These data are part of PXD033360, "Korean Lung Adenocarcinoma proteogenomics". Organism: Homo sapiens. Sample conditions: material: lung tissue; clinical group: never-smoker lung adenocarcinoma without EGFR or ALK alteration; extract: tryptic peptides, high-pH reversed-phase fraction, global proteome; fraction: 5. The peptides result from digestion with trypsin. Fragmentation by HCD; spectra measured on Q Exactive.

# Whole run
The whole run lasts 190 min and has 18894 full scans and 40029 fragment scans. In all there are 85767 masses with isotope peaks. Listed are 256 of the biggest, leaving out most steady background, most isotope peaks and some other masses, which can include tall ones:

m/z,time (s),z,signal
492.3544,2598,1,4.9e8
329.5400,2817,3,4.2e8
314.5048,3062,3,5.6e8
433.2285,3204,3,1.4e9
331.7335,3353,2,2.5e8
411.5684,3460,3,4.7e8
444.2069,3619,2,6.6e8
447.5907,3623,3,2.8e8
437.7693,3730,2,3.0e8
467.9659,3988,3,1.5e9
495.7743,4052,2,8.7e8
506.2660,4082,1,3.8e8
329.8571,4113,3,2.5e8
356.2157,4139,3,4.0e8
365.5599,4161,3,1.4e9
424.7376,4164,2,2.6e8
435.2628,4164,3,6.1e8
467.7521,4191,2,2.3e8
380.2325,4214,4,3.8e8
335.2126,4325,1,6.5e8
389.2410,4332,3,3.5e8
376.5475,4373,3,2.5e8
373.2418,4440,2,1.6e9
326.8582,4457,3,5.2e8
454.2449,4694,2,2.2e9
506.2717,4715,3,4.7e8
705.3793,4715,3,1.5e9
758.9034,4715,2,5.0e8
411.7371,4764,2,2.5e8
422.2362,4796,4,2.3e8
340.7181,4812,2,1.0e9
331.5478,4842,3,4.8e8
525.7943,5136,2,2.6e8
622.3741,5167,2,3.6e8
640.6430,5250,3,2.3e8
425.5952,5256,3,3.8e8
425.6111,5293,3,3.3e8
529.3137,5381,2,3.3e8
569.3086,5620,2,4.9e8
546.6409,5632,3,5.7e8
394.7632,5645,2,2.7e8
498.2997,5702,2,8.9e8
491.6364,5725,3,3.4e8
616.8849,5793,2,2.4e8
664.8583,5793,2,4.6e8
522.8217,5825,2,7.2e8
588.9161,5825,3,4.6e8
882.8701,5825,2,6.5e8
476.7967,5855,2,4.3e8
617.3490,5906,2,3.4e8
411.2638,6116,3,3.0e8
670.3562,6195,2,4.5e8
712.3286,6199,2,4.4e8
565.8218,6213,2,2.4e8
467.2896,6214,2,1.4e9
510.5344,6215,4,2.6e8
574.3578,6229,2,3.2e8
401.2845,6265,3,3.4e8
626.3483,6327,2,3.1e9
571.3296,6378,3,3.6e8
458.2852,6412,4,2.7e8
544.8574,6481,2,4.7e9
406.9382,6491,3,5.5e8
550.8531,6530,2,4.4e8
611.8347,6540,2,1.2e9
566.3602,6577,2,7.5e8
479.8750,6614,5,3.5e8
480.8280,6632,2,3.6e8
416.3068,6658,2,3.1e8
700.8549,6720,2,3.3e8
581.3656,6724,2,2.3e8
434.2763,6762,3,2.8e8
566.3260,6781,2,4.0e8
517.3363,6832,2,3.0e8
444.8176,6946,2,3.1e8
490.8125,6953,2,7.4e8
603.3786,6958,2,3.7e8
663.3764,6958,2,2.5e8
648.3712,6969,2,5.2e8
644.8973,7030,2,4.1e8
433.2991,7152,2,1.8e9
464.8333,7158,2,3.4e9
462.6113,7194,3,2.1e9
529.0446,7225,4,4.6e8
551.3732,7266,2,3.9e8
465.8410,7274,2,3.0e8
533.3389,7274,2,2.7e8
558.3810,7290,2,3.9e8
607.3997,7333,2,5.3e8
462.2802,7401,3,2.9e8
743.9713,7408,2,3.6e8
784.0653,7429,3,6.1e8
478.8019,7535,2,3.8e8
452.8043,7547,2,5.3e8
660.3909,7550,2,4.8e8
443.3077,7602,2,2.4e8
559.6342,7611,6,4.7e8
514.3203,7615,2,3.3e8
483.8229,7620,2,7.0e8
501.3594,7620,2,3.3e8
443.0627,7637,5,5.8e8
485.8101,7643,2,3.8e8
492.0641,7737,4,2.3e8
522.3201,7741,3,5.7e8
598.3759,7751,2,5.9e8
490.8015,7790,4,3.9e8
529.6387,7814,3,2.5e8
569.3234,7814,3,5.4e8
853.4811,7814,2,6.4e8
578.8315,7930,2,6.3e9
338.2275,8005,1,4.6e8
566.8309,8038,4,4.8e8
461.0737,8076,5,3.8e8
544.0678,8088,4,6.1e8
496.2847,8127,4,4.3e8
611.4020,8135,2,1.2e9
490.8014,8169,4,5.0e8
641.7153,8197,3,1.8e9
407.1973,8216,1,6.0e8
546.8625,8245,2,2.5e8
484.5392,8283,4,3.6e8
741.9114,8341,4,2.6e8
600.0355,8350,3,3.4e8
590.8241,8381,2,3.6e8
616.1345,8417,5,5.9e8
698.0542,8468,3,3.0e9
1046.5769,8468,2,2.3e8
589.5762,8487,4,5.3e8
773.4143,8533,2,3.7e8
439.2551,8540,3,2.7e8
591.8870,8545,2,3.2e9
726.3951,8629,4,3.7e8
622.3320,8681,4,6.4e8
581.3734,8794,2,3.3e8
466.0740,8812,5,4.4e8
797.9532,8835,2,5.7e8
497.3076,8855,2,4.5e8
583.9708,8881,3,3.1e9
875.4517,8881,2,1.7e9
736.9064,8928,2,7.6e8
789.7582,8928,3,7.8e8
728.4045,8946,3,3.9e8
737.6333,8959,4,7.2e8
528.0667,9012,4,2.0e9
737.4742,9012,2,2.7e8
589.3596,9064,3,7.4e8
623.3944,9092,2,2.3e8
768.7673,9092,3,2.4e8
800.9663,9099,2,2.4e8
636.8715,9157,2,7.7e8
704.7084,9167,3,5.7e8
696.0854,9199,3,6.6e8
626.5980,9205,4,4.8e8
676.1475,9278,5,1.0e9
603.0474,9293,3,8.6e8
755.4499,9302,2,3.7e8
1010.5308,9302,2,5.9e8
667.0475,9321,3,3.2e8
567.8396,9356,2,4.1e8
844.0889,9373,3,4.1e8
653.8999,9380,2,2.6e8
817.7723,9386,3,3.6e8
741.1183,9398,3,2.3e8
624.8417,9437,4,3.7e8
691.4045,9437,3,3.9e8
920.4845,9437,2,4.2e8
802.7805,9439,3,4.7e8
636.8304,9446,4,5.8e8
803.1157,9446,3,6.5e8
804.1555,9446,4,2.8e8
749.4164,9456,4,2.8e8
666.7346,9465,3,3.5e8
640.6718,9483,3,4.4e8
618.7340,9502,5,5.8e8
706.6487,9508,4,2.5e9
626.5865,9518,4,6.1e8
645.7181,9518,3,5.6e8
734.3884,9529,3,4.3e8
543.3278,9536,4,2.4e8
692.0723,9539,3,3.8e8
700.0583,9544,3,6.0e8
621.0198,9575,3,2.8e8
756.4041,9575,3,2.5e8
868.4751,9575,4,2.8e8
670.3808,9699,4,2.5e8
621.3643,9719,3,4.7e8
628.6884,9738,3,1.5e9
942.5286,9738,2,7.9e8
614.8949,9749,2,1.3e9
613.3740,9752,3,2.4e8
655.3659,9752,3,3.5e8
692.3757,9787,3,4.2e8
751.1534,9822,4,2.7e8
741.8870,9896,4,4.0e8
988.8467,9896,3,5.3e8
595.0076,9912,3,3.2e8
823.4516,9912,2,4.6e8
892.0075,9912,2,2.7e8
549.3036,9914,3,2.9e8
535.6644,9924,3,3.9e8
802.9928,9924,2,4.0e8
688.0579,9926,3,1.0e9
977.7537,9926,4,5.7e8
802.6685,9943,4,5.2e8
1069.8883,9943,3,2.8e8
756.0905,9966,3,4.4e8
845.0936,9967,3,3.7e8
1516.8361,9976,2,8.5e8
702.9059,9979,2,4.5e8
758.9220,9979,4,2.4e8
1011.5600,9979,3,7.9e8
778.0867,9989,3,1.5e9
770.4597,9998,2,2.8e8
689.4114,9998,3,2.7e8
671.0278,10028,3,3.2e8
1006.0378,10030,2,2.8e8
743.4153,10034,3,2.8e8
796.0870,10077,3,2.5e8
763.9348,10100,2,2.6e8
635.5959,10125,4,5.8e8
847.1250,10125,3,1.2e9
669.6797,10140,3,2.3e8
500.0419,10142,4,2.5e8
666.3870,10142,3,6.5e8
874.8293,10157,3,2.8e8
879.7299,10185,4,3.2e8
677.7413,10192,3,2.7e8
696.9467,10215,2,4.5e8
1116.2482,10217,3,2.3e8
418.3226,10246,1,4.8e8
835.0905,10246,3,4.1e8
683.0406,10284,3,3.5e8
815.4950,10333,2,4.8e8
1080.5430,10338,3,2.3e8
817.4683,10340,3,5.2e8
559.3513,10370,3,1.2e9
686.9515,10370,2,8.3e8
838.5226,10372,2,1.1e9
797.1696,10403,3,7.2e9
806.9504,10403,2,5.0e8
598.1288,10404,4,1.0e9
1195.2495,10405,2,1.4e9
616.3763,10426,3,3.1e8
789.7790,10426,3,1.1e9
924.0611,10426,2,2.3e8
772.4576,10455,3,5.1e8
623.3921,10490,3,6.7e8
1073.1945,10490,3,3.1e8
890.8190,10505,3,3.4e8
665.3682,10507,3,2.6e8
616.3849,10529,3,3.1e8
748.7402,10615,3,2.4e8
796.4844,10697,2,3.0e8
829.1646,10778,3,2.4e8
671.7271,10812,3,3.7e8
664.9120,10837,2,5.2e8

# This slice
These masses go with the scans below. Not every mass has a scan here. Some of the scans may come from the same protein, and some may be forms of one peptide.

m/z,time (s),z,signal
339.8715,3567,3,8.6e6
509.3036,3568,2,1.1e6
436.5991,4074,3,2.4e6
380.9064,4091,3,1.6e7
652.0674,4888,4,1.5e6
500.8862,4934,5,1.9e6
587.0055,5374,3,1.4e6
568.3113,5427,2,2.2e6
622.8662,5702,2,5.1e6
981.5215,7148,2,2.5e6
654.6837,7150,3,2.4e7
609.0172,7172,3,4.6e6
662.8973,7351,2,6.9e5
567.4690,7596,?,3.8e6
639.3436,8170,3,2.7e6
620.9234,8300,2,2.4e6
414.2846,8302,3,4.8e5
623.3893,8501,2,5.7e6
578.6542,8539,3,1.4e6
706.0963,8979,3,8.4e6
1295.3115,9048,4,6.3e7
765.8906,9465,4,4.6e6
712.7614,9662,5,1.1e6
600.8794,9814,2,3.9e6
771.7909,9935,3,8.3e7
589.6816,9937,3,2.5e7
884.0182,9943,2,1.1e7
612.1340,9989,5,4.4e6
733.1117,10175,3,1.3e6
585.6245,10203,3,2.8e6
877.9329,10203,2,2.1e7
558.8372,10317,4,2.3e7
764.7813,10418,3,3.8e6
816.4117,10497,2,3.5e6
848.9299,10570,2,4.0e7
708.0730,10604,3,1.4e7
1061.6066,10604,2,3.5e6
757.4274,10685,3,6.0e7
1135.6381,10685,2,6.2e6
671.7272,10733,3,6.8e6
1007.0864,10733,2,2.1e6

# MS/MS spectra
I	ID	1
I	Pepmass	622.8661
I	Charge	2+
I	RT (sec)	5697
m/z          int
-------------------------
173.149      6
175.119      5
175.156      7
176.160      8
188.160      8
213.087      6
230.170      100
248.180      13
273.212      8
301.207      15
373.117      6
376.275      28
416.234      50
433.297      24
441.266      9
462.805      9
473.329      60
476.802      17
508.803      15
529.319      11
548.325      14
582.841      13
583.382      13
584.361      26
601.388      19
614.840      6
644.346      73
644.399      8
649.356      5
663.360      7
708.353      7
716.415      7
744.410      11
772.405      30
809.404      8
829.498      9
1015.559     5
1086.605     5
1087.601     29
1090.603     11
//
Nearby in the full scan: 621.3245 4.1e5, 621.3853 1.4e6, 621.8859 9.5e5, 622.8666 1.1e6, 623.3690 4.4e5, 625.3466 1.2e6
Top hit: (+229.16)-ADLDQPK(+229.16)
ID confidence: 99%
Source protein: Torsin-4A (TOR4A, Q9NXH8)
Fragment ions: intact tag at 230.17, a1 at 273.21, b1 at 301.21, y1 at 376.28, b2 at 416.23, y2 at 473.33, b3 at 529.32, y3-17 at 584.36, y3 at 601.39, b4 at 644.35, y4 at 716.42, a5 at 744.41, b5 at 772.41, y5 at 829.50

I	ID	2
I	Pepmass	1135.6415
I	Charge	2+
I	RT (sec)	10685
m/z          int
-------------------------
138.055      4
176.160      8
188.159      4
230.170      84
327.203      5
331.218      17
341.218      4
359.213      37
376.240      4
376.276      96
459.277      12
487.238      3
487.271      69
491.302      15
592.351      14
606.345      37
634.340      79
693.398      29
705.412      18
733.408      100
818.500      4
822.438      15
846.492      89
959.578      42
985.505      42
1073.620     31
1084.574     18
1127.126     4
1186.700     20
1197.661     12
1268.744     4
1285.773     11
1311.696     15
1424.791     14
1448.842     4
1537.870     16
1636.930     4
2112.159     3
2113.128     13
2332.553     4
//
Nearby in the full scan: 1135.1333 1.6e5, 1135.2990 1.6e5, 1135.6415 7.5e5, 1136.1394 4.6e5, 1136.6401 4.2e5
Top hit: (+229.16)-EQFVLLNLVYETTDK(+229.16)
ID confidence: 99%
Source protein: Anterior gradient protein 2 homolog (AGR2, O95994)
Fragment ions: intact tag at 230.17, NLV internal at 327.20, a1 at 331.22, LLN internal at 341.22, b1 at 359.21, y1 at 376.28, a2 at 459.28, b2 at 487.27, y2 at 491.30, y3 at 592.35, a3 at 606.35, b3 at 634.34, y4 at 693.40, a4 at 705.41, b4 at 733.41, a5 at 818.50, y5 at 822.44, b5 at 846.49, b6 at 959.58, y6 at 985.51, b7 at 1073.62, y7 at 1084.57, prec-17^2+ at 1127.13, b8 at 1186.70, y8 at 1197.66, b9-17 at 1268.74, b9 at 1285.77, y9 at 1311.70, y10 at 1424.79, b10 at 1448.84, y11 at 1537.87, y12 at 1636.93

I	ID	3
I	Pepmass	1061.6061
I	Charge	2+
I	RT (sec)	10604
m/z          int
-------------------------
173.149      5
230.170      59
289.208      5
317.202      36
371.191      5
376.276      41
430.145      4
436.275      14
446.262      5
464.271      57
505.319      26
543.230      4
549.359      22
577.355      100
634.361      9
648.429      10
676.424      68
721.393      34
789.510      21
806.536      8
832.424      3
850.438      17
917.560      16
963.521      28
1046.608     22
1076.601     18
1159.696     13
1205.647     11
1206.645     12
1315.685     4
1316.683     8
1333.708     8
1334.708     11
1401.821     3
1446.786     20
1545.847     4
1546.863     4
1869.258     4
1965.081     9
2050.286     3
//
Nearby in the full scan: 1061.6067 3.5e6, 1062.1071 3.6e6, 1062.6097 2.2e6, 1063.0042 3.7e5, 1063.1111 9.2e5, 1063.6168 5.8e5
Top hit: (+229.16)-SFLVLQEILESEEK(+229.16)
ID confidence: 99%
Source protein: PDZ and LIM domain protein 1 (PDLIM1, O00151)
Fragment ions: intact tag at 230.17, a1 at 289.21, b1 at 317.20, LQE internal at 371.19, y1 at 376.28, a2 at 436.28, b2-18 at 446.26, b2 at 464.27, y2 at 505.32, a3 at 549.36, b3 at 577.36, y3 at 634.36, a4 at 648.43, b4 at 676.42, y4 at 721.39, b5 at 789.51, y5-18 at 832.42, y5 at 850.44, b6 at 917.56, y6 at 963.52, b7 at 1046.61, y7 at 1076.60, b8 at 1159.70, y8 at 1205.65, y8 isotope at 1206.65, y9-18 at 1315.69, y9-17 at 1316.68, y9 at 1333.71, y9 isotope at 1334.71, b10 at 1401.82, y10 at 1446.79, y11 at 1545.85, y11 isotope at 1546.86

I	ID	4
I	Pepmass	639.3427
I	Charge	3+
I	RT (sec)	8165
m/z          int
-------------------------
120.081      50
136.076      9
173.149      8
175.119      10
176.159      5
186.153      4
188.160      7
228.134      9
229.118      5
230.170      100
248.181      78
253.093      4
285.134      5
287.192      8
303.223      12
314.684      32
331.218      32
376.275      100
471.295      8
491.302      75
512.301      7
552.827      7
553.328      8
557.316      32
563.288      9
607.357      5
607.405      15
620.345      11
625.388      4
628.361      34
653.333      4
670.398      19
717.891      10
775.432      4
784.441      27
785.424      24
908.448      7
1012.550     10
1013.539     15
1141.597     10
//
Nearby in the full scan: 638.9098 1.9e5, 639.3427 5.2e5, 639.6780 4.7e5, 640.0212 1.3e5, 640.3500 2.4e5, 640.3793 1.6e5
Top hit: (+229.16)-TPELN(+0.98)LDQFHDK(+229.16)
ID confidence: 55%
Other contenders: (+229.16)-TPELNLDQ(+0.98)FHDK(+229.16) (40%)
Too few site-determining ions to place the modification firmly.
Source protein: Calnexin (CANX, P27824)
Fragment ions for the leading candidate: imm(F) at 120.08, LN(+0.98) internal at 229.12, intact tag at 230.17, HD internal at 253.09, FH internal at 285.13, a1 at 303.22, y3^2+ at 314.68, b1 at 331.22, y1 at 376.28, y2 at 491.30, b3 at 557.32, y3 at 628.36, b4 at 670.40, y4 at 775.43, b5 at 785.42, b7 at 1013.54, b8 at 1141.60

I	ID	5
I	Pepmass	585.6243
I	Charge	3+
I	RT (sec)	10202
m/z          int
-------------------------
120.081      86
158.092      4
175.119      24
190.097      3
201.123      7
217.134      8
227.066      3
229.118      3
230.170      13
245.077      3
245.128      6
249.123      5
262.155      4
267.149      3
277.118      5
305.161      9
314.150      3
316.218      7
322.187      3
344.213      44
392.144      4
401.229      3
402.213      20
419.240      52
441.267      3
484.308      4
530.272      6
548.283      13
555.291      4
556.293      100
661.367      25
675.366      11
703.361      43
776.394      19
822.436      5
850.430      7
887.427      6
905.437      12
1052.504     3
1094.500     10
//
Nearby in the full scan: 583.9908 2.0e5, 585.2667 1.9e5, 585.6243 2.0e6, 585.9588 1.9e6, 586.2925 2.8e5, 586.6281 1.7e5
Top hit: (+229.16)-NPDFFEDLEPFR
ID confidence: 99%
Source protein: Calnexin (CANX, P27824)
Fragment ions: imm(F) at 120.08, y1-17 at 158.09, y1 at 175.12, DL-28 internal at 201.12, PF-28 internal at 217.13, ED-18 internal at 227.07, DL internal at 229.12, intact tag at 230.17, ED internal at 245.08, PF internal at 245.13, FE-28 internal at 249.12, FE internal at 277.12, y2-17 at 305.16, a1 at 316.22, y2 at 322.19, b1 at 344.21, FED internal at 392.14, y3-18 at 401.23, y3-17 at 402.21, y3 at 419.24, b2 at 441.27, y4-18 at 530.27, y4 at 548.28, b3 at 556.29, y5 at 661.37, a4 at 675.37, b4 at 703.36, y6 at 776.39, a5 at 822.44, b5 at 850.43, y7-18 at 887.43, y7 at 905.44, y8 at 1052.50, b7 at 1094.50

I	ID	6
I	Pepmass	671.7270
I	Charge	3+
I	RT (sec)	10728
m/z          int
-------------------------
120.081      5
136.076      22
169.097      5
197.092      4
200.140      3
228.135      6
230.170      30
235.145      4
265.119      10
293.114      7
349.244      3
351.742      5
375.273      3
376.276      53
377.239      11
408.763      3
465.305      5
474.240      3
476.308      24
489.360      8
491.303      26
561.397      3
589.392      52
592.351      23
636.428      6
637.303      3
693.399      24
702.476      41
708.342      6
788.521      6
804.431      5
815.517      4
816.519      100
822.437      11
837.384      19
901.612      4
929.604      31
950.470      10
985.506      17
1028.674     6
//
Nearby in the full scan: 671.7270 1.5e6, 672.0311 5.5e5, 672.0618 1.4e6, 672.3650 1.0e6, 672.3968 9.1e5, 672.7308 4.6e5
Compared with scan 2, the neutral mass is about 257.11 Da lighter. Recurring here: scan 2's y1, y2, y3, y4, y5 and y6. Moved by the same mass: that scan's b3 to 377.24 (b1 here), b4 to 476.31 (b2 here), b5 to 589.39 (b3 here), b6 to 702.48 (b4 here), b7 to 816.52 (b5 here).
Top hit: (+229.16)-FVLLNLVYETTDK(+229.16)
ID confidence: 99%
Source protein: Anterior gradient protein 2 homolog (AGR2, O95994)
Fragment ions: imm(F) at 120.08, imm(Y) at 136.08, LN-28 internal at 200.14, LN internal at 228.14, intact tag at 230.17, YE-28 internal at 265.12, YE internal at 293.11, a1 at 349.24, y1 at 376.28, b1 at 377.24, b2 at 476.31, y2 at 491.30, a3 at 561.40, b3 at 589.39, y3 at 592.35, y4 at 693.40, b4 at 702.48, a5 at 788.52, y5-18 at 804.43, b5 at 816.52, y5 at 822.44, a6 at 901.61, b6 at 929.60, y6 at 985.51, b7 at 1028.67

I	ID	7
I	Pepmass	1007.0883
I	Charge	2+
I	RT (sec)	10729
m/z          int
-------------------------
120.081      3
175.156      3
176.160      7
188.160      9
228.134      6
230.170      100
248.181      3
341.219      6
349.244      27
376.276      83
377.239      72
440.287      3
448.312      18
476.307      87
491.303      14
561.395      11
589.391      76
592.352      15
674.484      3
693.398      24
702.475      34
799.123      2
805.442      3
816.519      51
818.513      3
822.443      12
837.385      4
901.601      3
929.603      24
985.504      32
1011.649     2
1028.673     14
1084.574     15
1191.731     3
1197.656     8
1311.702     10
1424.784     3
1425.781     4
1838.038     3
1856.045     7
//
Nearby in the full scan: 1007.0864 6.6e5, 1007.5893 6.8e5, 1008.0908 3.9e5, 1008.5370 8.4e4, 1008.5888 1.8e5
The same neutral mass as scan 6, at another charge and at about the same time. Shared peaks include scan 6's b6, b7, y1, y2, y3, y4, y5 and y6.
Top hit: (+229.16)-FVLLNLVYETTDK(+229.16)
ID confidence: 99%
Source protein: Anterior gradient protein 2 homolog (AGR2, O95994)
Fragment ions: imm(F) at 120.08, LN internal at 228.13, intact tag at 230.17, LLN internal at 341.22, a1 at 349.24, y1 at 376.28, b1 at 377.24, VLLN internal at 440.29, a2 at 448.31, b2 at 476.31, y2 at 491.30, a3 at 561.40, b3 at 589.39, y3 at 592.35, a4 at 674.48, y4 at 693.40, b4 at 702.48, b5 at 816.52, y5 at 822.44, a6 at 901.60, b6 at 929.60, y6 at 985.50, b7-17 at 1011.65, b7 at 1028.67, y7 at 1084.57, b8 at 1191.73, y8 at 1197.66, y9 at 1311.70, y10 at 1424.78, y10 isotope at 1425.78

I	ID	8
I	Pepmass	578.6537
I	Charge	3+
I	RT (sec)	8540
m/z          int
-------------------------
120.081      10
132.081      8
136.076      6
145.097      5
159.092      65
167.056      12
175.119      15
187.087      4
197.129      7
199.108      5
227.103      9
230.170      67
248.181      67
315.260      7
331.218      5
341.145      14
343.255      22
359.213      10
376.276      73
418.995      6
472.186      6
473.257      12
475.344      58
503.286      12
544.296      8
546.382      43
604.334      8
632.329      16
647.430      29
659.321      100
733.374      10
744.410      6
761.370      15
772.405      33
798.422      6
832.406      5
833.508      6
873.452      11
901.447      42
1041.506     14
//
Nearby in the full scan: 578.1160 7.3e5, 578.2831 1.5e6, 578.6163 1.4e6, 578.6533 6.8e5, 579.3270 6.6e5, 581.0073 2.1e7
Top hit: (+229.16)-ENADLEWTAVK(+229.16)
ID confidence: 99%
Source protein: Interleukin-1 receptor-associated kinase 1 (IRAK1, P51617)
Fragment ions: imm(W) at 159.09, intact tag at 230.17, a1 at 331.22, b1 at 359.21, y1 at 376.28, b2 at 473.26, y2 at 475.34, b3 at 544.30, y3 at 546.38, y4 at 647.43, b4 at 659.32, a5 at 744.41, b5 at 772.41, y5 at 833.51, a6 at 873.45, b6 at 901.45

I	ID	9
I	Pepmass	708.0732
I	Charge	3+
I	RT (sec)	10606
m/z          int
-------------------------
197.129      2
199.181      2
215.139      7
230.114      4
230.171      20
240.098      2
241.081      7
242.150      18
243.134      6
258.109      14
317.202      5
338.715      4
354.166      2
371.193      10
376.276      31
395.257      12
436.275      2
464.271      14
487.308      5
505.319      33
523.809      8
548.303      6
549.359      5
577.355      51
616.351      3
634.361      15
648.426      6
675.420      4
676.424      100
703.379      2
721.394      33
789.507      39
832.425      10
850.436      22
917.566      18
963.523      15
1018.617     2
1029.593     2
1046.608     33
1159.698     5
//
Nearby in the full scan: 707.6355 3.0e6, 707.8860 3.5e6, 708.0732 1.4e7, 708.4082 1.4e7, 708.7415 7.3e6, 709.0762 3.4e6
Same neutral mass as scan 3, in a different charge state and at about the same time. Shared peaks include scan 3's b7, b8, y1, y2, y3, y4, y5 and y6.
Top hit: (+229.16)-SFLVLQEILESEEK(+229.16)
ID confidence: 99%
Source protein: PDZ and LIM domain protein 1 (PDLIM1, O00151)
Fragment ions: EI-28 internal at 215.14, QE-28 internal at 230.11, intact tag at 230.17, QE-18 internal at 240.10, LQ internal at 242.15, EI internal at 243.13, QE internal at 258.11, b1 at 317.20, LQE internal at 371.19, y1 at 376.28, a2 at 436.28, b2 at 464.27, y2-18 at 487.31, y2 at 505.32, a3 at 549.36, b3 at 577.36, y3-18 at 616.35, y3 at 634.36, a4 at 648.43, b4 at 676.42, y4-18 at 703.38, y4 at 721.39, b5 at 789.51, y5-18 at 832.43, y5 at 850.44, b6 at 917.57, y6 at 963.52, a7 at 1018.62, b7 at 1046.61, b8 at 1159.70

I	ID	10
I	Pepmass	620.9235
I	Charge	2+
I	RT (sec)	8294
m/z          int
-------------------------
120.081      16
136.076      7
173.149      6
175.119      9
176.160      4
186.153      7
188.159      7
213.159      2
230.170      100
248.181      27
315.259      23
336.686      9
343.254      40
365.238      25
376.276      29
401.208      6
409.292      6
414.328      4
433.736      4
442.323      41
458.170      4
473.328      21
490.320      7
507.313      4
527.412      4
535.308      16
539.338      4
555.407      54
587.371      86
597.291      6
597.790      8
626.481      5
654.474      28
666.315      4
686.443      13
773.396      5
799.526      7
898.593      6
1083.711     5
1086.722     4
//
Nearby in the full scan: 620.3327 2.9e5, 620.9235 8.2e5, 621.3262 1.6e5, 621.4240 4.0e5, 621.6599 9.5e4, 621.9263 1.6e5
Top hit: (+229.16)-IVLVPNK(+229.16)
ID confidence: 99%
Source protein: Sterol 26-hydroxylase, mitochondrial (CYP27A1, Q02318)
Fragment ions: VL internal at 213.16, intact tag at 230.17, a1 at 315.26, b1 at 343.25, y1 at 376.28, a2 at 414.33, b2 at 442.32, y2 at 490.32, a3 at 527.41, b3 at 555.41, y3 at 587.37, a4 at 626.48, b4 at 654.47, y4 at 686.44, y5 at 799.53, y6 at 898.59

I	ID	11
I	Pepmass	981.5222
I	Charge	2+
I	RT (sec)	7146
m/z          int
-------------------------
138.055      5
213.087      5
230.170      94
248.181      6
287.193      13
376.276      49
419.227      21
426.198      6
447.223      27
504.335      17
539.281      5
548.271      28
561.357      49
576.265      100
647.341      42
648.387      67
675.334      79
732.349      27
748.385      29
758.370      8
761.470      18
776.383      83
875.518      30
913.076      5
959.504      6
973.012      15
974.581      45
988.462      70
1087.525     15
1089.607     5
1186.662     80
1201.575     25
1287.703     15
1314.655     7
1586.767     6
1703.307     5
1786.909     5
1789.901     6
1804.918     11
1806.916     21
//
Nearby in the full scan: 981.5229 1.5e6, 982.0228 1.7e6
Top hit: (+229.16)-GC(+57.02)EVTPDVNISGQK(+229.16)
ID confidence: 99%
Source protein: Fermitin family homolog 2 (FERMT2, Q96AC1)
Fragment ions: PD internal at 213.09, intact tag at 230.17, b1 at 287.19, y1 at 376.28, a2 at 419.23, PDVN internal at 426.20, b2 at 447.22, y2 at 504.34, PDVNI internal at 539.28, a3 at 548.27, y3 at 561.36, b3 at 576.27, a4 at 647.34, y4 at 648.39, b4 at 675.33, a5 at 748.39, b5-18 at 758.37, y5 at 761.47, b5 at 776.38, y6 at 875.52, prec-17^2+ at 973.01, y7 at 974.58, b7 at 988.46, b8 at 1087.53, y8 at 1089.61, y9 at 1186.66, b9 at 1201.58, y10 at 1287.70, b10 at 1314.66, b13 at 1586.77

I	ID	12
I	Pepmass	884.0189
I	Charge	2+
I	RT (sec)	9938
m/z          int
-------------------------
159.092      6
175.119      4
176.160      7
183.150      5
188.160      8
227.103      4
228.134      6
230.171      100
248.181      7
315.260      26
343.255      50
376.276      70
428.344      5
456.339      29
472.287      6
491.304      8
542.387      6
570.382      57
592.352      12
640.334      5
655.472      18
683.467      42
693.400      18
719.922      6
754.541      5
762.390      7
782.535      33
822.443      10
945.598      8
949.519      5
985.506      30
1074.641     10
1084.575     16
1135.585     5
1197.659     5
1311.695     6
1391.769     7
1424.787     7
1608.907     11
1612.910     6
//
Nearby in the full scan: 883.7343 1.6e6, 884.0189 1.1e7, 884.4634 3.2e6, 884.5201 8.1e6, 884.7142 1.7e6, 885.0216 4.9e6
Compared with scan 6, this peptide measures about 246.14 Da lighter. Recurring here: scan 6's y1, y2, y3, y4, y5 and y6. Shifted by that mass: scan 6's b3 to 343.26 (b1 here), b4 to 456.34 (b2 here), b5 to 570.38 (b3 here), b6 to 683.47 (b4 here), b7 to 782.54 (b5 here).
Top hit: (+229.16)-LLNLVYETTDK(+229.16)
ID confidence: 99%
Source protein: Anterior gradient protein 2 homolog (AGR2, O95994)
Fragment ions: LN internal at 228.13, intact tag at 230.17, a1 at 315.26, b1 at 343.26, y1 at 376.28, a2 at 428.34, b2 at 456.34, y2 at 491.30, a3 at 542.39, b3 at 570.38, y3 at 592.35, a4 at 655.47, b4 at 683.47, y4 at 693.40, a5 at 754.54, b5 at 782.54, y5 at 822.44, b6 at 945.60, y6 at 985.51, b7 at 1074.64, y7 at 1084.58, y8 at 1197.66, y9 at 1311.70, b10 at 1391.77, y10 at 1424.79

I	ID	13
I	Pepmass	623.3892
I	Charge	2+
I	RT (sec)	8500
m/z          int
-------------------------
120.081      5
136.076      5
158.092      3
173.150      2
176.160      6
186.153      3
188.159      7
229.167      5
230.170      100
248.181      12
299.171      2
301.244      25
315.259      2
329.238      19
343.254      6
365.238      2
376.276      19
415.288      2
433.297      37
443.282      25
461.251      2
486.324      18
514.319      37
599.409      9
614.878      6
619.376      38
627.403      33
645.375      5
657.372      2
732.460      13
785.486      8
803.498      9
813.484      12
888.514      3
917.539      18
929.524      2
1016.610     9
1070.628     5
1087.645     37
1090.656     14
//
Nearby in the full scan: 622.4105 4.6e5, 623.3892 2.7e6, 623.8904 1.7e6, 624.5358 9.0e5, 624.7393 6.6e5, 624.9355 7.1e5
Top hit: (+229.16)-VNALWGK(+229.16)
ID confidence: 99%
Source protein: Hemoglobin subunit delta (HBD, P02042) (or a close relative)
Fragment ions: intact tag at 230.17, NAL internal at 299.17, a1 at 301.24, b1 at 329.24, y1 at 376.28, a2 at 415.29, y2 at 433.30, b2 at 443.28, a3 at 486.32, b3 at 514.32, a4 at 599.41, prec-17^2+ at 614.88, y3 at 619.38, b4 at 627.40, y4 at 732.46, a5 at 785.49, y5 at 803.50, b5 at 813.48, y6 at 917.54

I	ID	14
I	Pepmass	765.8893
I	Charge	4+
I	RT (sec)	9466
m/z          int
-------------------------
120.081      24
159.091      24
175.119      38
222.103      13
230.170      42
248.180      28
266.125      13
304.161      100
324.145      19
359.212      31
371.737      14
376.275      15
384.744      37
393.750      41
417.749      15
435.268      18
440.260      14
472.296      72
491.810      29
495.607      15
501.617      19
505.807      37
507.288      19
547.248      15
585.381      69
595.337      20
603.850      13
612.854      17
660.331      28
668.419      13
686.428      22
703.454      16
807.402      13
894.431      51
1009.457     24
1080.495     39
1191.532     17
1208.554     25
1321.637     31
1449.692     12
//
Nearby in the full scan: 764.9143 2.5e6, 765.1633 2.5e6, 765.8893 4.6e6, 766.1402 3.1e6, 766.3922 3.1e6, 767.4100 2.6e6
Top hit: (+229.16)-ELLTM(+15.99)QLVDWHQLQADSFIQDER
ID confidence: 99%
Source protein: Nuclear pore complex protein Nup98-Nup96 (NUP98, P52948)
Fragment ions: imm(F) at 120.08, imm(W) at 159.09, y1 at 175.12, intact tag at 230.17, HQ internal at 266.13, y2 at 304.16, WH internal at 324.15, b1 at 359.21, b2 at 472.30, y4 at 547.25, b3 at 585.38, y5 at 660.33, b4-18 at 668.42, b4 at 686.43, y6 at 807.40, y7 at 894.43, y8 at 1009.46, y9 at 1080.50, y10-17 at 1191.53, y10 at 1208.55, y11 at 1321.64, y12 at 1449.69

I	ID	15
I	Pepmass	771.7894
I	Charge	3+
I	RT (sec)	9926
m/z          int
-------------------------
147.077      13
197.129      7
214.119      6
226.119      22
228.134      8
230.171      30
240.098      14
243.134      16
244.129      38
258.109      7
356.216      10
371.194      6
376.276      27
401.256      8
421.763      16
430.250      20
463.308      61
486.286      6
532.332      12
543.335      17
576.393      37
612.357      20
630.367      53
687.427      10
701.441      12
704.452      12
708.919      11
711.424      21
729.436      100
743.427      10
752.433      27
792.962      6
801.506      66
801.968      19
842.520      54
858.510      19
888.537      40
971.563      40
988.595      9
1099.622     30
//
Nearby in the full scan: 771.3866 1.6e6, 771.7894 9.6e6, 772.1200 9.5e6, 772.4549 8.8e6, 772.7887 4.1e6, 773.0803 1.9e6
Top hit: (+229.16)-AELSVLEQLNVSPQISK(+229.16)
ID confidence: 99%
Source protein: tRNA (guanine(37)-N(1))-methyltransferase (TRMT5, Q32P41)
Fragment ions: NV internal at 214.12, PQ internal at 226.12, LN internal at 228.13, intact tag at 230.17, EQ-18 internal at 240.10, EL internal at 243.13, EQ internal at 258.11, LEQ internal at 371.19, y1 at 376.28, y5^2+ at 401.26, b2 at 430.25, y2 at 463.31, b3 at 543.34, y3 at 576.39, b4-18 at 612.36, b4 at 630.37, y4-17 at 687.43, a5 at 701.44, y4 at 704.45, b5-18 at 711.42, b5 at 729.44, y12^2+ at 792.96, y5 at 801.51, b6 at 842.52, y6 at 888.54, b7 at 971.56, b8 at 1099.62

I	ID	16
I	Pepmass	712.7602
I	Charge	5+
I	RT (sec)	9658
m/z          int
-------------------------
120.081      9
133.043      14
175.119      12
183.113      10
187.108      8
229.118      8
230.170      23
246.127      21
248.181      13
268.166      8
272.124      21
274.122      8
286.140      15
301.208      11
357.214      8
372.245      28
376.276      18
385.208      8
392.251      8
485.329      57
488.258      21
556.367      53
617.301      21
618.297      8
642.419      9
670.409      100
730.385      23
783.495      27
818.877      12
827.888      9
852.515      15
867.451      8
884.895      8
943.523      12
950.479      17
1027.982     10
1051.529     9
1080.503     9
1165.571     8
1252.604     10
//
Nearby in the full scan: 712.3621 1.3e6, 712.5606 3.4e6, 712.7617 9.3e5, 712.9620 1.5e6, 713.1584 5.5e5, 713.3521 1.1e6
Top hit: (+229.16)-AALANLC(+57.02)IGDVITAIDGENTSNM(+15.99)THLEAQNR with an M+2 precursor
ID confidence: 90%
Source protein: PDZ and LIM domain protein 1 (PDLIM1, O00151)
Fragment ions: imm(C(cam)) at 133.04, y1 at 175.12, ID internal at 229.12, intact tag at 230.17, LC(+57.02)-28 internal at 246.13, GDV internal at 272.12, LC(+57.02) internal at 274.12, IGD internal at 286.14, b1 at 301.21, b2 at 372.25, IGDV internal at 385.21, b3 at 485.33, y4 at 488.26, b4 at 556.37, y5 at 617.30, a5 at 642.42, b5 at 670.41, y6 at 730.39, b6 at 783.50, y7 at 867.45, b7 at 943.52, y8-18 at 950.48, y9-64 at 1051.53, y10-64 at 1165.57, y11-64 at 1252.60

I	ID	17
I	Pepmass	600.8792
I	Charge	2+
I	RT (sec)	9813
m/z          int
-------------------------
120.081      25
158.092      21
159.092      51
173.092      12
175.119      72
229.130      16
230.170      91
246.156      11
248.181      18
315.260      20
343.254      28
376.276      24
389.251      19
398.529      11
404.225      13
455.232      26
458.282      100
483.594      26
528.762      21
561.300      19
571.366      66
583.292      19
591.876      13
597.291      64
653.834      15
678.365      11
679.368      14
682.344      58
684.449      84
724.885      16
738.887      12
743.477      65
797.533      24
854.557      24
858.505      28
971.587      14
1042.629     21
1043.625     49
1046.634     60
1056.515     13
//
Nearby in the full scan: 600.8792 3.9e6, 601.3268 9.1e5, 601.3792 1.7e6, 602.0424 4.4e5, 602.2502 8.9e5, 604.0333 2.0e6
Top hit: (+229.16)-LDILLGTAR
ID confidence: 99%
Source protein: Interleukin-1 receptor-associated kinase 1 (IRAK1, P51617)
Fragment ions: y1-17 at 158.09, TA internal at 173.09, y1 at 175.12, y2-17 at 229.13, intact tag at 230.17, y2 at 246.16, a1 at 315.26, b1 at 343.25, y4 at 404.23, b2 at 458.28, b3 at 571.37, prec-18^2+ at 591.88, b4 at 684.45, y7 at 743.48, b5 at 797.53, b6 at 854.56, y8 at 858.51

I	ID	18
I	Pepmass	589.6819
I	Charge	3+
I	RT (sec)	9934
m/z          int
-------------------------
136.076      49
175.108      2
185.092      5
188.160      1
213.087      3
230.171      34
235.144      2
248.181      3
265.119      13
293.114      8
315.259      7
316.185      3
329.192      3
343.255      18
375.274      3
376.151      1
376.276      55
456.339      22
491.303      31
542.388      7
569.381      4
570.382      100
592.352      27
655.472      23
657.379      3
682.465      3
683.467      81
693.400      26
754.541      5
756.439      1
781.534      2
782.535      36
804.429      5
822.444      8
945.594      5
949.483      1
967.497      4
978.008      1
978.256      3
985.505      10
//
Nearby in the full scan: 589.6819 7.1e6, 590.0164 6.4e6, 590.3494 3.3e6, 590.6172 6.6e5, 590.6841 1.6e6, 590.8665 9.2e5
The same neutral mass as scan 12, at another charge and at about the same time. The peaks in common include that scan's b5, b6, y1, y2, y3, y4, y5 and y6.
Top hit: (+229.16)-LLNLVYETTDK(+229.16)
ID confidence: 99%
Source protein: Anterior gradient protein 2 homolog (AGR2, O95994)
Fragment ions: imm(Y) at 136.08, intact tag at 230.17, YE-28 internal at 265.12, YE internal at 293.11, a1 at 315.26, b1 at 343.26, y1 at 376.28, b2 at 456.34, y2 at 491.30, a3 at 542.39, b3 at 570.38, y3 at 592.35, a4 at 655.47, b4 at 683.47, y4 at 693.40, a5 at 754.54, b5 at 782.54, y5-18 at 804.43, y5 at 822.44, b6 at 945.59, y6-18 at 967.50, y6 at 985.51

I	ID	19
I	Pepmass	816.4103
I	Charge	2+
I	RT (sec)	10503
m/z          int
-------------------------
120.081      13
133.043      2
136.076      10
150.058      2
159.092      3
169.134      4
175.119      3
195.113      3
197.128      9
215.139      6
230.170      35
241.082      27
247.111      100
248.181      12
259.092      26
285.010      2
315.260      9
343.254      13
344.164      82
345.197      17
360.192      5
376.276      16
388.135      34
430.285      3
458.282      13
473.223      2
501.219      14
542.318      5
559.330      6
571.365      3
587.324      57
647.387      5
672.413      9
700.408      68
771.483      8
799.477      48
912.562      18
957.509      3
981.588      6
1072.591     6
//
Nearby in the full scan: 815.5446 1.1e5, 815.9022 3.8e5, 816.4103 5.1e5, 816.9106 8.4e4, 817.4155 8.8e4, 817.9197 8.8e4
Top hit: (+229.16)-DLEIVLC(+57.02)SEPPM
ID confidence: 90%
Source protein: Calretinin (CALB2, P22676)
Fragment ions: imm(C(cam)) at 133.04, y1 at 150.06, PP internal at 195.11, intact tag at 230.17, y2 at 247.11, y3 at 344.16, b1 at 345.20, a2 at 430.29, b2 at 458.28, a3 at 559.33, b3 at 587.32, a4 at 672.41, b4 at 700.41, a5 at 771.48, b5 at 799.48, b6 at 912.56, b7 at 1072.59

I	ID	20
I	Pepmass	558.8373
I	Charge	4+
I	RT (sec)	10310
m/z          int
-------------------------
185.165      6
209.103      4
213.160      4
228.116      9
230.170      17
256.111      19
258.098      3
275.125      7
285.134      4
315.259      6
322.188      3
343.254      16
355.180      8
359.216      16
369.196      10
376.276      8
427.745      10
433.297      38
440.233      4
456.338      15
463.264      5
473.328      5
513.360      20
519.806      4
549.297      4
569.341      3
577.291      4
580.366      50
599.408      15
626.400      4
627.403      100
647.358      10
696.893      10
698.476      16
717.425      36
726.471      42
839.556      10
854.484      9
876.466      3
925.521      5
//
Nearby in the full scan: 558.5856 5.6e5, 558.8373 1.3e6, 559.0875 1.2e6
Top hit: (+229.16)-LLGNVLVC(+57.02)VLARN(+0.98)FGK(+229.16)
ID confidence: 90%
Source protein: Hemoglobin subunit delta (HBD, P02042) (or a close relative)
Fragment ions: VL-28 internal at 185.17, VL internal at 213.16, intact tag at 230.17, a1 at 315.26, b1 at 343.25, y1 at 376.28, y2 at 433.30, b2 at 456.34, b3 at 513.36, y3 at 580.37, a4 at 599.41, b4 at 627.40, a5 at 698.48, b5 at 726.47, b6 at 839.56

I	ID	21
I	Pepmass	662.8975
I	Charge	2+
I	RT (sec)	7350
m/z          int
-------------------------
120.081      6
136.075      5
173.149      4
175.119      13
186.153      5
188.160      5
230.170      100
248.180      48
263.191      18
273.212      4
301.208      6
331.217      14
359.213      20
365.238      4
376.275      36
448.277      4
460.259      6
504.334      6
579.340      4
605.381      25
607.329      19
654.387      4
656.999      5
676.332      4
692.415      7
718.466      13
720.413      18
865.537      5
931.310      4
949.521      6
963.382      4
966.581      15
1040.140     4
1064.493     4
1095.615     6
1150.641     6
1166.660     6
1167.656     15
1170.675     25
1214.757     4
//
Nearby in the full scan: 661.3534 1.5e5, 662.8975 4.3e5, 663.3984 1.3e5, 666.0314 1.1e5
Top hit: (+229.16)-ETFLTQK(+229.16)
ID confidence: 99%
Source protein: Nuclear pore complex protein Nup98-Nup96 (NUP98, P52948)
Fragment ions: imm(F) at 120.08, intact tag at 230.17, a1 at 331.22, b1 at 359.21, y1 at 376.28, b2 at 460.26, y2 at 504.33, y3 at 605.38, b3 at 607.33, prec-17^2+ at 654.39, a4 at 692.42, y4 at 718.47, b4 at 720.41, y5 at 865.54, b6 at 949.52, y6 at 966.58

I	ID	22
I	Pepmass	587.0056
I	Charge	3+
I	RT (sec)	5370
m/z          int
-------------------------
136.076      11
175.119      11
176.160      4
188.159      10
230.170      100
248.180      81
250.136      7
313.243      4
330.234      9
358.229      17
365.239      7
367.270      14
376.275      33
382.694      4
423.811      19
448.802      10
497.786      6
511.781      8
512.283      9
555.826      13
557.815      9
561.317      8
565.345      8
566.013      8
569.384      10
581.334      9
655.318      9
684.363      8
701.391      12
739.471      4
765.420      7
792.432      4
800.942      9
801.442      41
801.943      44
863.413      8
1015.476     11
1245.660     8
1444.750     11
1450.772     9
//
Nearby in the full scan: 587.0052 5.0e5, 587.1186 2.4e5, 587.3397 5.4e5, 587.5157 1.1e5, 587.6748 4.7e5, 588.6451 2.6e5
Top hit: (+229.16)-QTSGMEYK(+229.16)K(+229.16)
ID confidence: 99%
Source protein: Calnexin (CANX, P27824)
Fragment ions: imm(Y) at 136.08, intact tag at 230.17, a1 at 330.23, b1 at 358.23, y2^2+ at 367.27, y1 at 376.28, y3^2+ at 448.80, prec-17^3+ at 581.33, y8^2+ at 701.39, b6 at 863.41

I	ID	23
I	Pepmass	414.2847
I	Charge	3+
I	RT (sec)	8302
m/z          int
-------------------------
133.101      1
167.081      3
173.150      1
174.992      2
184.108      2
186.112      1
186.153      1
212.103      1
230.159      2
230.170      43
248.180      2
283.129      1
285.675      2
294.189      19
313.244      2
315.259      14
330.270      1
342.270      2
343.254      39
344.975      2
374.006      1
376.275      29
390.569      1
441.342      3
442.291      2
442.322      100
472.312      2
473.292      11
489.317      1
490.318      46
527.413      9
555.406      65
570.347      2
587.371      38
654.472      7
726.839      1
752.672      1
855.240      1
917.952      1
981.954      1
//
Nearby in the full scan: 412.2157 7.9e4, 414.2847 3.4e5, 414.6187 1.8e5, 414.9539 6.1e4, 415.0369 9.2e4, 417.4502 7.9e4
The same neutral mass as scan 10, at another charge and at about the same time. Recurring here: scan 10's b1, b2, b3, b4, y1, y2 and y3.
Top hit: (+229.16)-IVLVPNK(+229.16)
ID confidence: 99%
Source protein: Sterol 26-hydroxylase, mitochondrial (CYP27A1, Q02318)
Fragment ions: PN-28 internal at 184.11, PN internal at 212.10, intact tag at 230.17, y3-17^2+ at 285.68, y3^2+ at 294.19, a1 at 315.26, b1 at 343.25, y1 at 376.28, b2 at 442.32, y2-17 at 473.29, y2 at 490.32, a3 at 527.41, b3 at 555.41, y3-17 at 570.35, y3 at 587.37, b4 at 654.47

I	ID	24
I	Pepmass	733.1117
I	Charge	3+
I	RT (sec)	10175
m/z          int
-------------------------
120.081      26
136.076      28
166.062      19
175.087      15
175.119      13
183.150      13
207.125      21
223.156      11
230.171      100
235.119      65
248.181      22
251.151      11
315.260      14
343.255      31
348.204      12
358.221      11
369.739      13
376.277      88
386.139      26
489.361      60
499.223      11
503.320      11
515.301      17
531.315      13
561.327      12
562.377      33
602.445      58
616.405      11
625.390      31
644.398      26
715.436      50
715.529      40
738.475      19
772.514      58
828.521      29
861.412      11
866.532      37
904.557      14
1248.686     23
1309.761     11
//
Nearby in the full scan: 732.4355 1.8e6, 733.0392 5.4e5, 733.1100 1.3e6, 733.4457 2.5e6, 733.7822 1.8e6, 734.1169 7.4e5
Top hit: (+229.16)-GPFIAIFASDPHIIIK(+229.16)
ID confidence: 99%
Source protein: Kinase D-interacting substrate of 220 kDa (KIDINS220, Q9ULH0)
Fragment ions: imm(F) at 120.08, intact tag at 230.17, PHI internal at 348.20, y1 at 376.28, y2 at 489.36, a3 at 503.32, b3 at 531.32, y3 at 602.45, a4 at 616.41, b4 at 644.40, b5 at 715.44, y4 at 715.53, b6 at 828.52, b10 at 1248.69

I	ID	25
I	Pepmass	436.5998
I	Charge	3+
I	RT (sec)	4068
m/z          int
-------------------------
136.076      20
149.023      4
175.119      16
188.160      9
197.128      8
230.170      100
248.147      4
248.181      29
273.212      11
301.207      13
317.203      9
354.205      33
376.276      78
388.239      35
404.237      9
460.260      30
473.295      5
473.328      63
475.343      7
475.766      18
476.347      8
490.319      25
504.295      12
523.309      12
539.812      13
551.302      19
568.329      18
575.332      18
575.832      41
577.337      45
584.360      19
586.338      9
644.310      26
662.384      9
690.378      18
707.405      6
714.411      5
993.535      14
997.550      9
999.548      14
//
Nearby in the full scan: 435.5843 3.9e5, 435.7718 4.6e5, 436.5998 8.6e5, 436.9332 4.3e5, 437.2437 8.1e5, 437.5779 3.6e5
Top hit: (+229.16)-ASYRQPK(+229.16)
ID confidence: 99%
Source protein: Serine/threonine-protein kinase Nek9 (NEK9, Q8TD19)
Fragment ions: imm(Y) at 136.08, intact tag at 230.17, a1 at 273.21, b1 at 301.21, b4^2+ at 354.21, y1 at 376.28, b2 at 388.24, y2 at 473.33, y6^2+ at 504.30, a3 at 523.31, b3 at 551.30, y3-17 at 584.36, b4-17 at 690.38, b4 at 707.41

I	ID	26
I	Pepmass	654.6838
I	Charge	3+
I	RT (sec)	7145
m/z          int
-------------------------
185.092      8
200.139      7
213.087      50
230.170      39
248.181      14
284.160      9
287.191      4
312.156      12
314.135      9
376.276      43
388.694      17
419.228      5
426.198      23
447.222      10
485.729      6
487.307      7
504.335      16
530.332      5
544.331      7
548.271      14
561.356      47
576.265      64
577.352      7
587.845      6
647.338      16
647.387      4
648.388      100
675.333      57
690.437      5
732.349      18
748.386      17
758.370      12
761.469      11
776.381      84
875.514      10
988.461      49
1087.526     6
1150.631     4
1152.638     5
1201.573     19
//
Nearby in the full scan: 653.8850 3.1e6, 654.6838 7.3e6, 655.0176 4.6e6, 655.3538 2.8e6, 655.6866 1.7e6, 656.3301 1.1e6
The same neutral mass as scan 11, at another charge and at about the same time. Recurring here: scan 11's b8, b9, y1, y2, y3, y4, y5 and y6.
Top hit: (+229.16)-GC(+57.02)EVTPDVNISGQK(+229.16)
ID confidence: 99%
Source protein: Fermitin family homolog 2 (FERMT2, Q96AC1)
Fragment ions: PD-28 internal at 185.09, PD internal at 213.09, intact tag at 230.17, b1 at 287.19, PDV internal at 312.16, TPD internal at 314.14, y1 at 376.28, a2 at 419.23, PDVN internal at 426.20, b2 at 447.22, y2-17 at 487.31, y2 at 504.34, y3-17 at 544.33, a3 at 548.27, y3 at 561.36, b3 at 576.27, a4 at 647.34, y4 at 648.39, b4 at 675.33, a5 at 748.39, b5-18 at 758.37, y5 at 761.47, b5 at 776.38, y6 at 875.51, b7 at 988.46, b8 at 1087.53, b9 at 1201.57

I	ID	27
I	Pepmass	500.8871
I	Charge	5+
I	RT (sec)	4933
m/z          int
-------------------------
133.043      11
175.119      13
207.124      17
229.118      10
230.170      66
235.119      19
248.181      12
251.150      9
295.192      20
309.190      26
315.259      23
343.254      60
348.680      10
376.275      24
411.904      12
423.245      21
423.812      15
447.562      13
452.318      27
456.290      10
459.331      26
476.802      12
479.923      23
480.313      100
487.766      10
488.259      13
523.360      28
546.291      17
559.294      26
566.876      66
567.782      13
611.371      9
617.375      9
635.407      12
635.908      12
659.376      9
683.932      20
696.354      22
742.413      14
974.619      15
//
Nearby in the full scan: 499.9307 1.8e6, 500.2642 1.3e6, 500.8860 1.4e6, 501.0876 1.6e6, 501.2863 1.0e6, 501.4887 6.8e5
Top hit: (+229.16)-IHHLDEC(+57.02)PHSQALK(+229.16)K(+229.16)
ID confidence: 99%
Source protein: Anterior gradient protein 2 homolog (AGR2, O95994)
Fragment ions: imm(C(cam)) at 133.04, PH-28 internal at 207.12, LD internal at 229.12, intact tag at 230.17, PH internal at 235.12, HL internal at 251.15, b3^2+ at 309.19, a1 at 315.26, b1 at 343.25, y1 at 376.28, b5^2+ at 423.25, y3^2+ at 423.81, a2 at 452.32, y8^3+ at 456.29, y4^2+ at 459.33, b2 at 480.31, b6^2+ at 487.77, y5^2+ at 523.36, y6^2+ at 566.88, b7^2+ at 567.78, b3 at 617.38, y7^2+ at 635.41, y7^2+ isotope at 635.91, y8^2+ at 683.93

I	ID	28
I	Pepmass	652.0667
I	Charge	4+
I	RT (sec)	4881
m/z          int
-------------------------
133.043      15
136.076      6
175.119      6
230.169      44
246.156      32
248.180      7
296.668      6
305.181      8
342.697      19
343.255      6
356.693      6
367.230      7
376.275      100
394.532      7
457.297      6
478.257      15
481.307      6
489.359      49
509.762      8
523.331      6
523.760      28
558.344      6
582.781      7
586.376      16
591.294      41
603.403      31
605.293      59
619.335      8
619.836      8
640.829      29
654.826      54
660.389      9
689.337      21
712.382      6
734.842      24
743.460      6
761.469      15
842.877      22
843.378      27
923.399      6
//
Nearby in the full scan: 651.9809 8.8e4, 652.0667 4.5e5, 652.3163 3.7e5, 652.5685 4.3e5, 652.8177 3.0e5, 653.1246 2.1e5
Top hit: (+229.16)-HRHPEC(+57.02)YVC(+57.02)TDC(+57.02)GTNLK(+229.16)
ID confidence: 99%
Source protein: PDZ and LIM domain protein 1 (PDLIM1, O00151)
Fragment ions: imm(C(cam)) at 133.04, imm(Y) at 136.08, intact tag at 230.17, b1 at 367.23, y1 at 376.28, y2 at 489.36, y7-18^2+ at 509.76, b2 at 523.33, b6^2+ at 523.76, y3-17 at 586.38, y3 at 603.40, b7^2+ at 605.29, b8^2+ at 654.83, b3 at 660.39, b9^2+ at 734.84, y5-18 at 743.46, y5 at 761.47, b11^2+ at 842.88, b11^2+ isotope at 843.38

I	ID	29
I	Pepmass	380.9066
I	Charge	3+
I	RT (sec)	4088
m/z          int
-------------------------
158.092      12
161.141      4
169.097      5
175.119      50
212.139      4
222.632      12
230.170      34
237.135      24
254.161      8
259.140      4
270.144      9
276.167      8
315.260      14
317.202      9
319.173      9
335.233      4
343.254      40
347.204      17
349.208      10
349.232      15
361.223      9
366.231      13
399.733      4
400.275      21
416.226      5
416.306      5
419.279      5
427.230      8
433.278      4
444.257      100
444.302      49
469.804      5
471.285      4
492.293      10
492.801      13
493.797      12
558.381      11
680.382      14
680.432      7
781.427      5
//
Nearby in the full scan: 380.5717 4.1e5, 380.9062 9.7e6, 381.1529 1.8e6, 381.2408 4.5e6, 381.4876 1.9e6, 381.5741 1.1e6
Top hit: (+229.16)-LTPRPATR
ID confidence: 99%
Source protein: Nuclear pore complex protein Nup98-Nup96 (NUP98, P52948)
Fragment ions: y1-17 at 158.09, PA internal at 169.10, y1 at 175.12, y4^2+ at 222.63, intact tag at 230.17, PR internal at 254.16, y2-17 at 259.14, PAT internal at 270.14, y2 at 276.17, a1 at 315.26, b1 at 343.25, y3 at 347.20, y6^2+ at 349.21, b4^2+ at 349.23, y7^2+ at 399.73, a2 at 416.31, y4-17 at 427.23, b6^2+ at 433.28, y4 at 444.26, b2 at 444.30, y6-17 at 680.38, b4-17 at 680.43, y7-17 at 781.43

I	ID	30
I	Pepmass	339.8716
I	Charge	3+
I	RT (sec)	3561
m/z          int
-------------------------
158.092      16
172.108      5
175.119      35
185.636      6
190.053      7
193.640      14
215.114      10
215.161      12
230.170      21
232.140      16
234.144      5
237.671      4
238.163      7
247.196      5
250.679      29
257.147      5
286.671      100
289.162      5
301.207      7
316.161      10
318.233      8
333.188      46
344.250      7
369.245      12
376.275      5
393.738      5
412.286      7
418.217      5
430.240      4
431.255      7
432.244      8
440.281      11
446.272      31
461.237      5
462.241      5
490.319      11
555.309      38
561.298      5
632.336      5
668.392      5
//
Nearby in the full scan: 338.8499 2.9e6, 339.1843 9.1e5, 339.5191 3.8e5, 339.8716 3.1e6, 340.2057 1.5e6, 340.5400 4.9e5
Top hit: (+229.16)-RADITGR
ID confidence: 99%
Source protein: Anterior gradient protein 2 homolog (AGR2, O95994)
Fragment ions: y1-17 at 158.09, y1 at 175.12, b1^2+ at 193.64, y2-17 at 215.11, intact tag at 230.17, y2 at 232.14, b3^2+ at 286.67, y3-17 at 316.16, y3 at 333.19, b5^2+ at 393.74, b2-17 at 440.28, y4 at 446.27, b3-17 at 555.31, y5 at 561.30, y6 at 632.34, b4-17 at 668.39

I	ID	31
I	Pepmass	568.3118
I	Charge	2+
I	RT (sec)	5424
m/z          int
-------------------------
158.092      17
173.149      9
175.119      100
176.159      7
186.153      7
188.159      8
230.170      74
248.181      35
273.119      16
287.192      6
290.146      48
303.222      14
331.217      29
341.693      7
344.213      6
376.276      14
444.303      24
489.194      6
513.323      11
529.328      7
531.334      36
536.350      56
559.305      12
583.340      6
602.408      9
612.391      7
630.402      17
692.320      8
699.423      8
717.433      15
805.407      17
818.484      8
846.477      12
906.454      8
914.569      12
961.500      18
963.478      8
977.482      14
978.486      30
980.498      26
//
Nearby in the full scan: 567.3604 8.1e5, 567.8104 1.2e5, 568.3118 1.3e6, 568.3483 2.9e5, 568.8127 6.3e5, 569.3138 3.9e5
Top hit: (+229.16)-TLSVSEDR
ID confidence: 99%
Source protein: F-box/WD repeat-containing protein 2 (FBXW2, Q9UKT8)
Fragment ions: y1-17 at 158.09, y1 at 175.12, intact tag at 230.17, y2-17 at 273.12, y2 at 290.15, a1 at 303.22, b1 at 331.22, b2 at 444.30, y4-17 at 489.19, b3-18 at 513.32, b3 at 531.33, prec-18^2+ at 559.31, a4 at 602.41, b4-18 at 612.39, b4 at 630.40, y6 at 692.32, b5-18 at 699.42, b5 at 717.43, y7 at 805.41, a6 at 818.48, b6 at 846.48, b7 at 961.50

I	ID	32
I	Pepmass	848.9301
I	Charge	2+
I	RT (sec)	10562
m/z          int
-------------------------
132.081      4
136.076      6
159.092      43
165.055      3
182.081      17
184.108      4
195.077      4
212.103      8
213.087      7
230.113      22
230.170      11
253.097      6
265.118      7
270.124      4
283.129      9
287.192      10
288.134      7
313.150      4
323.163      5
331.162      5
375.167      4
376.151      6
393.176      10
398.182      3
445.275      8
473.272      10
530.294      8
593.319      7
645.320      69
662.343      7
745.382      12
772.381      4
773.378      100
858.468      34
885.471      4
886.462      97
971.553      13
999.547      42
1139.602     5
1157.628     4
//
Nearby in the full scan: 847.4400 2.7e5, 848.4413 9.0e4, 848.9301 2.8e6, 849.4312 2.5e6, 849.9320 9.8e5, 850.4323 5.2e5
Top hit: (+229.16)-GWGDQLIWTQTY
ID confidence: 99%
Source protein: Anterior gradient protein 2 homolog (AGR2, O95994)
Fragment ions: imm(Y) at 136.08, imm(W) at 159.09, y1 at 182.08, TQ-18 internal at 212.10, TQ internal at 230.11, intact tag at 230.17, y2-18 at 265.12, WT-18 internal at 270.12, y2 at 283.13, b1 at 287.19, WT internal at 288.13, TQT-18 internal at 313.15, TQT internal at 331.16, y3-18 at 393.18, a2 at 445.28, b2 at 473.27, b3 at 530.29, b4 at 645.32, a5 at 745.38, b5 at 773.38, a6 at 858.47, b6 at 886.46, a7 at 971.55, b7 at 999.55

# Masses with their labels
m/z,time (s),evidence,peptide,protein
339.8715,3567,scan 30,(+229.16)-RADITGR,AGR2
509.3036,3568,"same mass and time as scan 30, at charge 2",(+229.16)-RADITGR,AGR2
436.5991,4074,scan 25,(+229.16)-ASYRQPK(+229.16),NEK9
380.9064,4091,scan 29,(+229.16)-LTPRPATR,NUP98
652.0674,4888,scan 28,(+229.16)-HRHPEC(+57.02)YVC(+57.02)TDC(+57.02)GTNLK(+229.16),PDLIM1
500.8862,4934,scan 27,(+229.16)-IHHLDEC(+57.02)PHSQALK(+229.16)K(+229.16),AGR2
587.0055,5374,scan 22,(+229.16)-QTSGMEYK(+229.16)K(+229.16),CANX
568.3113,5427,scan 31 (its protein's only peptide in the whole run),(+229.16)-TLSVSEDR,FBXW2 (rests on one peptide)
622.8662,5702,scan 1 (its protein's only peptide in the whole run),(+229.16)-ADLDQPK(+229.16),TOR4A (rests on one peptide)
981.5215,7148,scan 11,(+229.16)-GC(+57.02)EVTPDVNISGQK(+229.16),FERMT2
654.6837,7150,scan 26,(+229.16)-GC(+57.02)EVTPDVNISGQK(+229.16),FERMT2
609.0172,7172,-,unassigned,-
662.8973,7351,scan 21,(+229.16)-ETFLTQK(+229.16),NUP98
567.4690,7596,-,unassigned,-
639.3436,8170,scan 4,(+229.16)-TPELN(+0.98)LDQFHDK(+229.16) (site uncertain),CANX
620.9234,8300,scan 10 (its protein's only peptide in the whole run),(+229.16)-IVLVPNK(+229.16),CYP27A1 (rests on one peptide)
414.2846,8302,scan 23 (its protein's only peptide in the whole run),(+229.16)-IVLVPNK(+229.16),CYP27A1 (rests on one peptide)
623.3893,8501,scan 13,(+229.16)-VNALWGK(+229.16),HBD (or a close relative)
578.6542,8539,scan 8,(+229.16)-ENADLEWTAVK(+229.16),IRAK1
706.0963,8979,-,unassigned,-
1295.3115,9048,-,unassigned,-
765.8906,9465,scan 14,(+229.16)-ELLTM(+15.99)QLVDWHQLQADSFIQDER,NUP98
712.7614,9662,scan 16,(+229.16)-AALANLC(+57.02)IGDVITAIDGENTSNM(+15.99)THLEAQNR with an M+2 precursor,PDLIM1
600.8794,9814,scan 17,(+229.16)-LDILLGTAR,IRAK1
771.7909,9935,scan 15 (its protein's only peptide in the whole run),(+229.16)-AELSVLEQLNVSPQISK(+229.16),TRMT5 (rests on one peptide)
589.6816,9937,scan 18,(+229.16)-LLNLVYETTDK(+229.16),AGR2
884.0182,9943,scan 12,(+229.16)-LLNLVYETTDK(+229.16),AGR2
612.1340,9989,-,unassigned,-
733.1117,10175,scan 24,(+229.16)-GPFIAIFASDPHIIIK(+229.16),KIDINS220
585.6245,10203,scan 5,(+229.16)-NPDFFEDLEPFR,CANX
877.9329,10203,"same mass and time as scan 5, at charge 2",(+229.16)-NPDFFEDLEPFR,CANX
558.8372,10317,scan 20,(+229.16)-LLGNVLVC(+57.02)VLARN(+0.98)FGK(+229.16),HBD (or a close relative)
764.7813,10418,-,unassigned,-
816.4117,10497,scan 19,(+229.16)-DLEIVLC(+57.02)SEPPM,CALB2
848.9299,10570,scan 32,(+229.16)-GWGDQLIWTQTY,AGR2
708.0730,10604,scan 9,(+229.16)-SFLVLQEILESEEK(+229.16),PDLIM1
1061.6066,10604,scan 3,(+229.16)-SFLVLQEILESEEK(+229.16),PDLIM1
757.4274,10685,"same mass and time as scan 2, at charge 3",(+229.16)-EQFVLLNLVYETTDK(+229.16),AGR2
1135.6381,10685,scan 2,(+229.16)-EQFVLLNLVYETTDK(+229.16),AGR2
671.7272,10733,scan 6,(+229.16)-FVLLNLVYETTDK(+229.16),AGR2
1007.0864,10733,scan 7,(+229.16)-FVLLNLVYETTDK(+229.16),AGR2

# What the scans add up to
- Scans 2, 6, 7, 12, 18, 27, 30 and 32: 6 peptides of Anterior gradient protein 2 homolog (AGR2, O95994). These scans cover residues 47-58, 75-89, 102-116 and 138-144 of its 175 residues.
- Scans 3, 9, 16 and 28: 3 peptides of PDZ and LIM domain protein 1 (PDLIM1, O00151). These scans cover residues 39-69, 215-228 and 278-294 of its 329 residues.
- Scans 4, 5 and 22: 3 peptides of Calnexin (CANX, P27824). These scans cover residues 171-182, 404-415 and 508-516 of its 592 residues.
- Scans 8 and 17: 2 peptides of Interleukin-1 receptor-associated kinase 1 (IRAK1, P51617). These scans cover residues 243-253 and 316-324 of its 712 residues.
- Scans 13 and 20: 2 peptides of Hemoglobin subunit delta (HBD, P02042). These scans cover residues 12-18 and 106-121 of its 147 residues.
- Scans 14, 21 and 29: 3 peptides of Nuclear pore complex protein Nup98-Nup96 (NUP98, P52948). These scans cover residues 552-559, 1373-1395 and 1602-1608 of its 1817 residues.